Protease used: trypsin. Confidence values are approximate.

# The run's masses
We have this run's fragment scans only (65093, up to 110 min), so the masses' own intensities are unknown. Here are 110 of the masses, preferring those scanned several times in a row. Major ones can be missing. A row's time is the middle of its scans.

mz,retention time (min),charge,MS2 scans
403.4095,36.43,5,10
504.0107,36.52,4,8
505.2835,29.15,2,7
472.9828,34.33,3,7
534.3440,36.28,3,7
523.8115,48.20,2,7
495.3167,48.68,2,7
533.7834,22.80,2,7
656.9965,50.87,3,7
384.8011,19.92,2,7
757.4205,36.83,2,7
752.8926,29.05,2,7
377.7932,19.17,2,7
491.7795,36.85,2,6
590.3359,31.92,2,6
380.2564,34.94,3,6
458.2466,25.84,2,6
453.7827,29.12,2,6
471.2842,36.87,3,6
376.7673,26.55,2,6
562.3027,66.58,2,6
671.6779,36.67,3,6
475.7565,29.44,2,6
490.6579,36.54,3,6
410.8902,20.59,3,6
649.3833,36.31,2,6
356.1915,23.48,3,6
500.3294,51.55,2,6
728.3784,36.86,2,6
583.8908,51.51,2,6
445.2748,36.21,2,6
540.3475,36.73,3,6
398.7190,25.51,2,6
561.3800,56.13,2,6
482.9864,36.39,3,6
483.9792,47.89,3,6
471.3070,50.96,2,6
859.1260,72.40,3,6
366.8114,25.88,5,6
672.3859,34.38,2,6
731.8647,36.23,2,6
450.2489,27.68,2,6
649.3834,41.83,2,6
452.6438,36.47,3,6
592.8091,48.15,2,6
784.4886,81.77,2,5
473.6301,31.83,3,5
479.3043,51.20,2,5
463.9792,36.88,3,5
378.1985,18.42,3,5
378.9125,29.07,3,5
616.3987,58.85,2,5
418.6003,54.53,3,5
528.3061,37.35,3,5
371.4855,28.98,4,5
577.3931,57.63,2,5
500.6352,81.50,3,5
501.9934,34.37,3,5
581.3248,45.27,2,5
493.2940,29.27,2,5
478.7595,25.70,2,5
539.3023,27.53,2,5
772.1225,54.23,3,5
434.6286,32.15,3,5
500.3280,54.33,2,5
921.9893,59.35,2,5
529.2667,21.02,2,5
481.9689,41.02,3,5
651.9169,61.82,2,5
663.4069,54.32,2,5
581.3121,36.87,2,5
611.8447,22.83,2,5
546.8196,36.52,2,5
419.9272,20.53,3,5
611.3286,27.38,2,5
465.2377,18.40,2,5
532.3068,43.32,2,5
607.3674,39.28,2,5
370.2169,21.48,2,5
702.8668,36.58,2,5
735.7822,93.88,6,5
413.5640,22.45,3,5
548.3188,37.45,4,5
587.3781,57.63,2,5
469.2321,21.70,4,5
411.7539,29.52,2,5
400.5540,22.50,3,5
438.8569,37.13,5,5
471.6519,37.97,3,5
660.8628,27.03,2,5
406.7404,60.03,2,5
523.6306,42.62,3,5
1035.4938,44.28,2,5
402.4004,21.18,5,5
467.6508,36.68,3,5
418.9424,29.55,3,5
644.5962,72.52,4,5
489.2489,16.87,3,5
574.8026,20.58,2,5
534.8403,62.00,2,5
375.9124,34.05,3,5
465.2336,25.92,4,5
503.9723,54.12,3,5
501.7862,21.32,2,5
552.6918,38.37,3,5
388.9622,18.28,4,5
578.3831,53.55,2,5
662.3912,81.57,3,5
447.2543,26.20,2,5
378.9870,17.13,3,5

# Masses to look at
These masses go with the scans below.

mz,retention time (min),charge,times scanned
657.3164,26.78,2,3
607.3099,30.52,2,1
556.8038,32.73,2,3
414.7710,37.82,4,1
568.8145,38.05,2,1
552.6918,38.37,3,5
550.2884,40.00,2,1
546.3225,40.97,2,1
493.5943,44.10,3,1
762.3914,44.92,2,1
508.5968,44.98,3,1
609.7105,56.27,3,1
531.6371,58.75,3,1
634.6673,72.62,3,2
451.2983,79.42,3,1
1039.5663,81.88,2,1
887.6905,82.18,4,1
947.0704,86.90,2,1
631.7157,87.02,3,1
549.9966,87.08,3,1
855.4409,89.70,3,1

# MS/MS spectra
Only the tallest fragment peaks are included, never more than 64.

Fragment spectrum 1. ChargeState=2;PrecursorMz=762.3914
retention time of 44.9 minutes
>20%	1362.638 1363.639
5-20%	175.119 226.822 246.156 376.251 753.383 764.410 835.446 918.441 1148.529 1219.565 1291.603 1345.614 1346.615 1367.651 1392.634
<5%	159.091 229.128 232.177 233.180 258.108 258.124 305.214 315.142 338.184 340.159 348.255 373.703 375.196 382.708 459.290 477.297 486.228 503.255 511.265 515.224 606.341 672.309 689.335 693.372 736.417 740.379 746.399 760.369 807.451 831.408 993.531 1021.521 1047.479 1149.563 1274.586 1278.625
Identified fragments: {"Imm-W": 159.091, "y1": 175.119, "y2-NH3": 229.128, "y2": 246.156, "tag ion": 305.214, "a1": 348.255, "y3": 375.196, "b1": 376.251, "b2-H2O": 459.290, "b2": 477.297, "y4-NH3": 486.228, "y4": 503.255, "int. AWQE": 515.224, "b3": 606.341, "y5-NH3": 672.309, "y5": 689.335, "b4": 693.372, "a5": 736.417, "b5-H2O": 746.399, "prec-H2O^2": 753.383, "y6": 760.369, "b5": 764.410, "a6": 807.451, "y7": 831.408, "b6": 835.446, "y8": 918.441, "a7": 993.531, "b7": 1021.521, "y9": 1047.479, "y10": 1148.529, "b9": 1278.625}
Candidates:
1) (tmtpro)-ATESAAWQEAR, 0.99

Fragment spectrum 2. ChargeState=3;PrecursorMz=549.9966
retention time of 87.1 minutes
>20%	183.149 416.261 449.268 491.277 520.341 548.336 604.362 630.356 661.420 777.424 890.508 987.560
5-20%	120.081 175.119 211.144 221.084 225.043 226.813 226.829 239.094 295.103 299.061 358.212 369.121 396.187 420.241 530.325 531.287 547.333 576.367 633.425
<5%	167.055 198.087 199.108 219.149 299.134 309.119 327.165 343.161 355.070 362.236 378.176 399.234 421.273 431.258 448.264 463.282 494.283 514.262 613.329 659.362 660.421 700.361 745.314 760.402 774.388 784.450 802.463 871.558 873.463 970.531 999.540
Identified fragments: {"Imm-F": 120.081, "y1": 175.119, "int. IP-CO": 183.149, "int. IP": 211.144, "int. VDQ": 343.161, "int. PLF": 358.212, "b1": 362.236, "y3-NH3": 399.234, "y3": 416.261, "a2": 421.273, "b2-H2O": 431.258, "b2": 449.268, "y8^2": 494.283, "y4-NH3": 514.262, "a3": 520.341, "b3-H2O": 530.325, "y4": 531.287, "b3": 548.336, "y5-NH3": 613.329, "y5": 630.356, "a4": 633.425, "b4": 661.420, "int. PLFVDQ": 700.361, "y6-NH3": 760.402, "y6": 777.424, "b6": 871.558, "y7": 890.508, "y8-NH3": 970.531, "y8": 987.560}
Candidates:
1) (tmtpro)-GSVIPLFVDQIR, 0.99

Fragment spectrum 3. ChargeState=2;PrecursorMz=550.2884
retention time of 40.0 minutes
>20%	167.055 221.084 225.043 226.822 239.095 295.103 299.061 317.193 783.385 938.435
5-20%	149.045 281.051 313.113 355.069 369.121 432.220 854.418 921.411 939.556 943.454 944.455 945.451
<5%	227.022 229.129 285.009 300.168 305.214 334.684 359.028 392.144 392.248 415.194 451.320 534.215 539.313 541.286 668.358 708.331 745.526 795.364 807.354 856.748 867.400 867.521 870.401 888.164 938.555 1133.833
Identified fragments: {"y2-NH3": 229.129, "y3-NH3": 300.168, "tag ion": 305.214, "y3": 317.193, "b1": 392.248, "y4-NH3": 415.194, "y4": 432.220, "b2": 539.313, "prec-H2O^2": 541.286, "b3": 668.358, "y6": 708.331, "b4": 783.385, "b5": 854.418}
Candidates:
1) (tmtpro)-SFEDAAR, 0.90

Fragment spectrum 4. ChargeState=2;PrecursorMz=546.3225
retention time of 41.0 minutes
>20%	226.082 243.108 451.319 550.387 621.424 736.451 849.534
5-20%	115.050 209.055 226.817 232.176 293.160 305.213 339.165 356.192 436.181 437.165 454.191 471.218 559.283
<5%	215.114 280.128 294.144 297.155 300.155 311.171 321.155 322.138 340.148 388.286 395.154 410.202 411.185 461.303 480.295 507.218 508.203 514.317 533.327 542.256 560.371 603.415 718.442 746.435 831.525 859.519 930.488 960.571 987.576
Identified fragments: {"a2": 215.114, "b2-NH3": 226.082, "b2": 243.108, "int. LDA": 300.155, "tag ion": 305.213, "b3-NH3": 339.165, "b3": 356.192, "y1": 451.319, "b4-NH3": 454.191, "b4": 471.218, "y6-H2O^2": 480.295, "b5": 542.256, "y2": 550.387, "y3-H2O": 603.415, "y3": 621.424, "y4-H2O": 718.442, "y4": 736.451, "y5-H2O": 831.525, "y5": 849.534, "y6-NH3": 960.571}
Candidates:
1) NQLDAVK(tmtpro), 0.99

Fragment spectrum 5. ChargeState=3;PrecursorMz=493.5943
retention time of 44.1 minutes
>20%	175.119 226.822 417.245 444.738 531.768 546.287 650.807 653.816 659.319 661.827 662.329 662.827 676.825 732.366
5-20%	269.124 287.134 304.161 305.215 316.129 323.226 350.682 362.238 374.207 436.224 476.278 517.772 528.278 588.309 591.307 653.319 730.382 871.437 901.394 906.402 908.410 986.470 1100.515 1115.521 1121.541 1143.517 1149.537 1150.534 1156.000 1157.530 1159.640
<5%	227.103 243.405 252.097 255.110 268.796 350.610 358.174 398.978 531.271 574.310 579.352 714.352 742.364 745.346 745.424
Identified fragments: {"y1": 175.119, "y2-NH3": 287.134, "y2": 304.161, "tag ion": 305.215, "y5-NH3^2": 358.174, "b1": 362.238, "b4^2": 374.207, "y3": 417.245, "y6-NH3^2": 436.224, "y6^2": 444.738, "b2": 476.278, "y4-H2O": 528.278, "b6^2": 531.768, "y4": 546.287, "b7^2": 588.309, "b3": 591.307, "y5-H2O": 714.352, "b4-NH3": 730.382, "y5": 732.366, "y6-NH3": 871.437, "y7-NH3": 986.470, "y8-NH3": 1100.515}
Candidates:
1) (tmtpro)-GNDRWEIER, 0.99

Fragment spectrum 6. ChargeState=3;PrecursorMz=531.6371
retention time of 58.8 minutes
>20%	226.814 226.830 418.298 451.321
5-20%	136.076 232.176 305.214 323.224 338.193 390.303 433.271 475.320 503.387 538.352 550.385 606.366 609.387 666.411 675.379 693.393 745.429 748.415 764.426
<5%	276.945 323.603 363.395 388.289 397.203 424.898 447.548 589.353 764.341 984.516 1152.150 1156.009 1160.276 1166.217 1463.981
Identified fragments: {"Imm-Y": 136.076, "tag ion": 305.214, "a1": 390.303, "b1": 418.298, "y1": 451.321, "b2": 475.320, "y2": 538.352, "b3": 606.366, "y3": 609.387, "y4": 666.411, "b4-H2O": 675.379, "b4": 693.393, "b5": 764.426, "b7": 984.516}
Candidates:
1) (tmtpro)-IGMSAYGASK(tmtpro), 0.99

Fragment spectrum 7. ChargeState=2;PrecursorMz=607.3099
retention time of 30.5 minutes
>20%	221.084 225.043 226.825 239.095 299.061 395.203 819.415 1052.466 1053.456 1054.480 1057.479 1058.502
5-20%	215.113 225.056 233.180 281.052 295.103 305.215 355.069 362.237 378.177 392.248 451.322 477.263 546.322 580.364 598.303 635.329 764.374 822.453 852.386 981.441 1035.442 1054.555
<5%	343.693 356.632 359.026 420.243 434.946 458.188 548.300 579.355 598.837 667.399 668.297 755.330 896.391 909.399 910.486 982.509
Identified fragments: {"y2-NH3": 215.113, "tag ion": 305.215, "b1": 362.237, "y3": 395.203, "int. PSGTD": 458.188, "b3": 546.322, "prec-H2O^2": 598.303, "y6": 668.297, "y7": 755.330, "b6": 819.415, "y8": 852.386}
Candidates:
1) (tmtpro)-GPSGTDYGR, 0.95

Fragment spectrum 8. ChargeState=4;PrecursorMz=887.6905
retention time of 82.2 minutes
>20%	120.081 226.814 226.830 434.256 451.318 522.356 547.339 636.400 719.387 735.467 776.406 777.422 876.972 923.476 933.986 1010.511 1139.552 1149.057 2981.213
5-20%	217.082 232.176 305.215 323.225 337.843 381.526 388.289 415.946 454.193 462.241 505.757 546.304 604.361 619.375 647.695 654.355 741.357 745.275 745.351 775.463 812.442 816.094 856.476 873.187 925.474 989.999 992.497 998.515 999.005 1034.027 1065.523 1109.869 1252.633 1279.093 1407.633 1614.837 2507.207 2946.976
Identified fragments: {"Imm-F": 120.081, "int. SE": 217.082, "tag ion": 305.215, "b1": 434.256, "y1": 451.318, "y2": 522.356, "b2": 547.339, "b3": 604.361, "y3-NH3": 619.375, "y3": 636.400, "b4": 719.387, "y4": 735.467, "b5": 776.406, "y11^2": 812.442, "b6": 923.476, "y13-NH3^2": 925.474, "y13^2": 933.986, "y14-NH3^2": 989.999, "b7-H2O": 992.497, "b7": 1010.511, "y15^2": 1034.027, "b8": 1139.552, "b9": 1252.633}
Candidates:
1) (tmtpro)-EIGN(deam)GFSELNDAEDQAERFQEQVNAK(tmtpro), 0.99

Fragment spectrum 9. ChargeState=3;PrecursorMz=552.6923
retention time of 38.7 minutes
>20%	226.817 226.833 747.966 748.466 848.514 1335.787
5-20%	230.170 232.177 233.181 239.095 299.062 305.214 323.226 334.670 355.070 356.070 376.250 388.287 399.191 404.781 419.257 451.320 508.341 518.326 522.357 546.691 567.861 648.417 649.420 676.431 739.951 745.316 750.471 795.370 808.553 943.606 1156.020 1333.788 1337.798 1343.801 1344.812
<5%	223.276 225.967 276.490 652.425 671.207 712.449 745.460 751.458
Identified fragments: {"tag ion": 305.214, "b1": 376.250, "b2^2": 404.781, "y1": 451.320, "y2": 522.357, "prec-H2O^3": 546.691, "b5^2": 567.861, "y4": 751.458, "b2": 808.553, "y5": 848.514}
Candidates:
1) (tmtpro)-AK(tmtpro)PTQAK(tmtpro), 0.90

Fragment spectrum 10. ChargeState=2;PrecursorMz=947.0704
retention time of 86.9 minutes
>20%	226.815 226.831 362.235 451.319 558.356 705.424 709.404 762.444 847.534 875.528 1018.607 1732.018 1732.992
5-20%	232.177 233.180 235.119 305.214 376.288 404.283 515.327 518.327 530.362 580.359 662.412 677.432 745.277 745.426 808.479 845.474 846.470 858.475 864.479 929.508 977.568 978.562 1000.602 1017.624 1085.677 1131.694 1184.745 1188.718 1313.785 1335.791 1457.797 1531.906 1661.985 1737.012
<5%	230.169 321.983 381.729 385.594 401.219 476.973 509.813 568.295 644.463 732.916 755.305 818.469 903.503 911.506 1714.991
Identified fragments: {"tag ion": 305.214, "b1": 362.235, "int. PVFG": 401.219, "y1": 451.319, "y6^2": 509.813, "a3": 530.362, "b3": 558.356, "int. PLVEE": 568.295, "y2": 580.359, "a4": 677.432, "b4": 705.424, "y3": 709.404, "b5": 762.444, "y4": 808.479, "a6": 847.534, "b6": 875.528, "y6-H2O": 1000.602, "y6": 1018.607, "b8": 1085.677, "y7": 1131.694, "b9": 1184.745, "y8": 1188.718, "b10": 1313.785, "y9": 1335.791, "y11": 1531.906}
Candidates:
1) (tmtpro)-GPVFGLPLVEEK(tmtpro), 0.99

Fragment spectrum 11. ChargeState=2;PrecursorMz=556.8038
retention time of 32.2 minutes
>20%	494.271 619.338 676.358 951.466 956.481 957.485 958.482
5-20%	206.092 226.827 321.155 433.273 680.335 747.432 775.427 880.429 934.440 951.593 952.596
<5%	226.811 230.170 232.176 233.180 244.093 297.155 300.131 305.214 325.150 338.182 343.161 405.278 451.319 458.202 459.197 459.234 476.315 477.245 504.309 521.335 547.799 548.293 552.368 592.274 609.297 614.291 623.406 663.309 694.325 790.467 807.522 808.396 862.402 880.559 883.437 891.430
Identified fragments: {"int. ADG": 244.093, "tag ion": 305.214, "y2-NH3": 321.155, "y2": 338.182, "int. ADGV": 343.161, "a1": 405.278, "b1": 433.273, "a2": 476.315, "y4-NH3": 477.245, "y4": 494.271, "b2": 504.309, "prec-H2O^2": 547.799, "prec-NH3^2": 548.293, "y5-NH3": 592.274, "y5": 609.297, "b3": 619.338, "y6-NH3": 663.309, "b4": 676.358, "y6": 680.335, "a5": 747.432, "b5": 775.427}
Candidates:
1) (tmtpro)-QADGVYR, 0.98

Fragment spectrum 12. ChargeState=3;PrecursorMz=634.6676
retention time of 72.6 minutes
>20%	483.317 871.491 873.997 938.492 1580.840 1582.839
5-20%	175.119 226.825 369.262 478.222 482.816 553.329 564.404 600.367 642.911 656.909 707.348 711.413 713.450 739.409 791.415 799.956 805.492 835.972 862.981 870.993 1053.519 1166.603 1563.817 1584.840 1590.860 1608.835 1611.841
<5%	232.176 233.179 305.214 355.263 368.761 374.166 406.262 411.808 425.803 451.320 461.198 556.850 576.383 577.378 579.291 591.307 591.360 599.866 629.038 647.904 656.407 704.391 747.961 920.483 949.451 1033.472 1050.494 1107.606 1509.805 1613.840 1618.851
Identified fragments: {"y1": 175.119, "tag ion": 305.214, "b1": 406.262, "b2": 553.329, "y5": 579.291, "y6": 707.348, "a3": 711.413, "b3": 739.409, "y8": 949.451, "y9-NH3": 1033.472, "y9": 1050.494}
Candidates:
1) (tmtpro)-TFWITNQQTMTAR, 0.90
Looks chimeric with: (tmtpro)-K(tmtpro)IDFSLISSER/3 at m/z 635.04, with y4 478.222, y5 591.307, y6 704.391, y8 938.492, y9 1053.519, y10 1166.603

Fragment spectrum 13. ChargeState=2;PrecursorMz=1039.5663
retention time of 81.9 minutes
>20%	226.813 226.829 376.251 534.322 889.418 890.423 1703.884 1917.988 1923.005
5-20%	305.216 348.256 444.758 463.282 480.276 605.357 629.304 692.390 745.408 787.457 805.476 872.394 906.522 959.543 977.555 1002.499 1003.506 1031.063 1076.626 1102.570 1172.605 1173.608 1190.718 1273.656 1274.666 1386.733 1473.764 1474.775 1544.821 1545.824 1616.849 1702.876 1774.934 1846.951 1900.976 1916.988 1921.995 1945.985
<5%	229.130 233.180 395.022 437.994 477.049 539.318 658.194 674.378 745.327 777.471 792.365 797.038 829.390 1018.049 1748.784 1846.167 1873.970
Identified fragments: {"y2-NH3": 229.130, "tag ion": 305.216, "a1": 348.256, "b1": 376.251, "b2": 463.282, "b3": 534.322, "b4": 605.357, "y5": 629.304, "b5-H2O": 674.378, "b5": 692.390, "b6-H2O": 787.457, "y6": 792.365, "b6": 805.476, "y7-NH3": 872.394, "y7": 889.418, "y7 iso1": 890.423, "b7": 906.522, "b8-H2O": 959.543, "b8": 977.555, "y8": 1002.499, "prec-NH3^2": 1031.063, "b9": 1076.626, "y10": 1172.605, "y10 iso1": 1173.608, "y11": 1273.656, "y11 iso1": 1274.666, "y12": 1386.733, "y13": 1473.764, "y14": 1544.821, "y16": 1702.876}
Candidates:
1) (tmtpro)-ASAASITAVIPYYGYAR, 0.99

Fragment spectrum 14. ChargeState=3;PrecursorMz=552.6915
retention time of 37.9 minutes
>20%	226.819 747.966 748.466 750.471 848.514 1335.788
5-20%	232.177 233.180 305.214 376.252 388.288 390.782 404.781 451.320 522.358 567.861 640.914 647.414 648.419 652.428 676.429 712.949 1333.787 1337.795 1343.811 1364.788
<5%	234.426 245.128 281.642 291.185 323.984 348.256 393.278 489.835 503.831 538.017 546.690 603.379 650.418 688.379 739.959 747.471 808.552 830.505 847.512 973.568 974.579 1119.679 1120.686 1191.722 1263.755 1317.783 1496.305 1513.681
Same precursor as scan 9. The peaks in common include scan 9's b1, b2, b2^2, b5^2, y1, y2 and y5.
Identified fragments: {"tag ion": 305.214, "a1": 348.256, "b1": 376.252, "b2^2": 404.781, "y1": 451.320, "b4^2": 503.831, "y2": 522.358, "prec-H2O^3": 546.690, "b5^2": 567.861, "b6^2": 603.379, "y6^2": 640.914, "y3": 650.418, "b2": 808.552, "y5-H2O": 830.505, "y5": 848.514}
Candidates:
1) (tmtpro)-AK(tmtpro)PTQAK(tmtpro), 0.99

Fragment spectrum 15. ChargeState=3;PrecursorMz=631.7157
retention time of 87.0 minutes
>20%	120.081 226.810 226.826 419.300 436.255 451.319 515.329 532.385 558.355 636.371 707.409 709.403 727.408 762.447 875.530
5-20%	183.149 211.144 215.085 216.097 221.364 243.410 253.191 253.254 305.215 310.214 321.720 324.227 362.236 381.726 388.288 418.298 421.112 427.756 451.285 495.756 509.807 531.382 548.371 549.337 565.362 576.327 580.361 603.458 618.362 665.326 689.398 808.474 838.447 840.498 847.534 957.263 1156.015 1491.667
Same neutral mass as scan 10, at another charge and at about the same time. The peaks in common include that scan's b3, b5, b6, y1, y2, y3, y4 and y6^2.
Identified fragments: {"Imm-F": 120.081, "tag ion": 305.215, "int. PLV": 310.214, "int. LPL": 324.227, "b1": 362.236, "y1": 451.319, "y6^2": 509.807, "b3": 558.355, "y2": 580.361, "y3": 709.403, "b5": 762.447, "y4": 808.474, "a6": 847.534, "b6": 875.530}
Candidates:
1) (tmtpro)-GPVFGLPLVEEK(tmtpro), 0.99

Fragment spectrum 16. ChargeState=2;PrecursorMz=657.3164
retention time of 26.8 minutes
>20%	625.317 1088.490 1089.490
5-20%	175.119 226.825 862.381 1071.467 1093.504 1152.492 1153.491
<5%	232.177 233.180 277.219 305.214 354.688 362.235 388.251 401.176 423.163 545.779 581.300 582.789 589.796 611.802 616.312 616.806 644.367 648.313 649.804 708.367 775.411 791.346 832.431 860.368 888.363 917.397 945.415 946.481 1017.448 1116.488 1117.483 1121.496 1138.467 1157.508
Identified fragments: {"y1": 175.119, "tag ion": 305.214, "y3-NH3": 401.176, "prec-CH4SO^2": 625.317, "b4-CH4SO": 644.367, "prec-H2O^2": 648.313, "b4": 708.367, "b5-CH4SO": 775.411, "y7": 791.346, "b6-CH4SO": 832.431, "y8": 862.381, "b8-H2O": 1121.496}
Candidates:
1) (tmtpro)-M(ox)AGQMGNER, 0.90

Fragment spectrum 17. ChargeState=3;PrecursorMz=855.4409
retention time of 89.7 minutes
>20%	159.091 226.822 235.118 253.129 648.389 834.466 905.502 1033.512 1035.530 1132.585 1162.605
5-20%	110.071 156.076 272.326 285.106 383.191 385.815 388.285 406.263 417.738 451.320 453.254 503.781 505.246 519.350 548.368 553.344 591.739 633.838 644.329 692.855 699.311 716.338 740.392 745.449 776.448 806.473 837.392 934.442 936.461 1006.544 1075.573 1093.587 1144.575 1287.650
Identified fragments: {"Imm-H": 110.071, "y1": 156.076, "Imm-W": 159.091, "y2-H2O": 235.118, "y2": 253.129, "b1": 406.263, "int. PPFY": 505.246, "b2": 519.350, "y11^2": 644.329, "b3": 648.389, "y12^2": 692.855, "int. PPPFYN": 716.338, "a4": 806.473, "b4": 834.466, "b5": 905.502, "b6": 1006.544, "b7-H2O": 1075.573, "b7": 1093.587, "b8-H2O": 1162.605, "y11": 1287.650}
Candidates:
1) (tmtpro)-TLEWATSSPPPFYNFAVVPH, 0.99

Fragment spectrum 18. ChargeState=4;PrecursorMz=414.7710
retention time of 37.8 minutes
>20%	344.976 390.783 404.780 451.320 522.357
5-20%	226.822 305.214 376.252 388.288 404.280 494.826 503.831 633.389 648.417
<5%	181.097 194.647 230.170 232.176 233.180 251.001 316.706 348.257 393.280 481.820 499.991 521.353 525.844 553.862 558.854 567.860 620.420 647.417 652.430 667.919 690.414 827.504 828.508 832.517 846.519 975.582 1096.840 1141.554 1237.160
The same neutral mass as scan 9, in a different charge state. The peaks in common include scan 9's b1, b2^2, b5^2, y1 and y2.
Identified fragments: {"tag ion": 305.214, "a1": 348.257, "b1": 376.252, "b2^2": 404.780, "y1": 451.320, "b4-H2O^2": 494.826, "b4^2": 503.831, "y2": 522.357, "b5-H2O^2": 558.854, "b5^2": 567.860, "y3-NH3": 633.389}
Candidates:
1) (tmtpro)-AK(tmtpro)PTQAK(tmtpro), 0.99

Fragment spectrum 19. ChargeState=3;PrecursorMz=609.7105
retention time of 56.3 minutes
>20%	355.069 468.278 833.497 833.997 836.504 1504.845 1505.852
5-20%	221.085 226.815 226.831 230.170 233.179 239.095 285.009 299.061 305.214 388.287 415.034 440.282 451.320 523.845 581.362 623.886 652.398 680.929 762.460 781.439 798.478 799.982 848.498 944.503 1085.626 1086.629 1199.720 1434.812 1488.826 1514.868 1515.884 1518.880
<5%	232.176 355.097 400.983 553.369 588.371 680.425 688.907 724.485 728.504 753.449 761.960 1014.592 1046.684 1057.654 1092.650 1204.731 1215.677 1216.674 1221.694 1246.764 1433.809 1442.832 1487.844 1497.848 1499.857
Identified fragments: {"tag ion": 305.214, "a1": 440.282, "y1": 451.320, "b1": 468.278, "y3^2": 523.845, "a2": 553.369, "b2": 581.362, "y4^2": 588.371, "y5^2": 623.886, "b3": 652.398, "y6^2": 680.425, "b6^2": 688.907, "a4": 753.449, "b4": 781.439, "b5": 944.503, "y3": 1046.684, "y5": 1246.764}
Candidates:
1) (tmtpro)-YIAEYK(tmtpro)K(tmtpro), 0.99

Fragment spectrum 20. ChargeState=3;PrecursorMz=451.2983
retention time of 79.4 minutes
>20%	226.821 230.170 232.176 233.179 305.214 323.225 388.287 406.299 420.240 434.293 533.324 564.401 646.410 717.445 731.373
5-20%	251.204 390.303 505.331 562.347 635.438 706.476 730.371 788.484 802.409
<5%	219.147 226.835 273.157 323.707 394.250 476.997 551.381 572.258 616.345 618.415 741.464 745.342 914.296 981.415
Identified fragments: {"tag ion": 305.214, "b1": 420.240, "y1-NH3": 434.293, "a2": 505.331, "b2": 533.324, "y2": 564.401, "a3": 618.415, "y3": 635.438, "b3": 646.410, "y4": 706.476, "b4": 717.445, "b5": 788.484}
Candidates:
1) (tmtpro)-DLIAALK(tmtpro), 0.95

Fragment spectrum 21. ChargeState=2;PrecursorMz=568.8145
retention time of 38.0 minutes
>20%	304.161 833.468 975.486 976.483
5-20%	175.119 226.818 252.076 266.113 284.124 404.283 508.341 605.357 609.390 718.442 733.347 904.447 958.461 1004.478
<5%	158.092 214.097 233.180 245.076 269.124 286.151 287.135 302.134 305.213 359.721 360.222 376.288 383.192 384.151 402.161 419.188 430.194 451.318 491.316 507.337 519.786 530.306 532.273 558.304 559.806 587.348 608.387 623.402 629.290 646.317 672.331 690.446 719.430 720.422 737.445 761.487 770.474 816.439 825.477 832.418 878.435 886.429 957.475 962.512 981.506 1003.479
Identified fragments: {"y1-NH3": 158.092, "y1": 175.119, "int. DE": 245.076, "y2-H2O": 286.151, "y2-NH3": 287.135, "y2": 304.161, "tag ion": 305.213, "a1": 376.288, "y3-NH3": 402.161, "b1": 404.283, "y3": 419.188, "int. SNID": 430.194, "b2": 491.316, "y4": 532.273, "prec-H2O^2": 559.806, "b3-H2O": 587.348, "b3": 605.357, "y5-NH3": 629.290, "y5": 646.317, "a4": 690.446, "b4": 718.442, "y6": 733.347, "b5-NH3": 816.439, "b5": 833.468, "b6": 962.512}
Candidates:
1) (tmtpro)-VSNIDER, 0.99

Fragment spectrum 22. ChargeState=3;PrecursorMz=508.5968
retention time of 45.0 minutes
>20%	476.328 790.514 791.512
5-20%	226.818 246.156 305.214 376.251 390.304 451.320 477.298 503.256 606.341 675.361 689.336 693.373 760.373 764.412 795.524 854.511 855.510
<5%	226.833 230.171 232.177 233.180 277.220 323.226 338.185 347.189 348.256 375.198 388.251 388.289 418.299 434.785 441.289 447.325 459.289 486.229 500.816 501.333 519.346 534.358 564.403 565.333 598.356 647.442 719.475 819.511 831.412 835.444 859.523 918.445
The same neutral mass as scan 1, at another charge and at about the same time. Shared peaks include scan 1's b6, y2, y3, y4, y5, y6, y7 and y8.
Identified fragments: {"y2": 246.156, "tag ion": 305.214, "a1": 348.256, "y3": 375.198, "b1": 376.251, "b2-H2O": 459.289, "b2": 477.298, "y4-NH3": 486.229, "y4": 503.256, "b3": 606.341, "b4-H2O": 675.361, "y5": 689.336, "b4": 693.373, "y6": 760.373, "b5": 764.412, "y7": 831.412, "b6": 835.444, "y8": 918.445}
Candidates:
1) (tmtpro)-ATESAAWQEAR, 0.99

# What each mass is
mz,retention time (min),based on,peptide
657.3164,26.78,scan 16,(tmtpro)-M(ox)AGQMGNER
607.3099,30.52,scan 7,(tmtpro)-GPSGTDYGR
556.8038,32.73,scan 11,(tmtpro)-QADGVYR
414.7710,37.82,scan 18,(tmtpro)-AK(tmtpro)PTQAK(tmtpro)
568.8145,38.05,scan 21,(tmtpro)-VSNIDER
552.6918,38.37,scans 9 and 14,(tmtpro)-AK(tmtpro)PTQAK(tmtpro)
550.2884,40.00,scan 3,(tmtpro)-SFEDAAR
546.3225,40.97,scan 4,NQLDAVK(tmtpro)
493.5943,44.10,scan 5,(tmtpro)-GNDRWEIER
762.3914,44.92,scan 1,(tmtpro)-ATESAAWQEAR
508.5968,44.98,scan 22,(tmtpro)-ATESAAWQEAR
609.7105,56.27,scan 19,(tmtpro)-YIAEYK(tmtpro)K(tmtpro)
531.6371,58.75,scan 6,(tmtpro)-IGMSAYGASK(tmtpro)
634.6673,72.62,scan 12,(tmtpro)-TFWITNQQTMTAR
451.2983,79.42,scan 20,(tmtpro)-DLIAALK(tmtpro)
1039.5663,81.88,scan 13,(tmtpro)-ASAASITAVIPYYGYAR
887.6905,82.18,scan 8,(tmtpro)-EIGN(deam)GFSELNDAEDQAERFQEQVNAK(tmtpro)
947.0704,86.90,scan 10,(tmtpro)-GPVFGLPLVEEK(tmtpro)
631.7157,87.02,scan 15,(tmtpro)-GPVFGLPLVEEK(tmtpro)
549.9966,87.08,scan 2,(tmtpro)-GSVIPLFVDQIR
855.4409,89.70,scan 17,(tmtpro)-TLEWATSSPPPFYNFAVVPH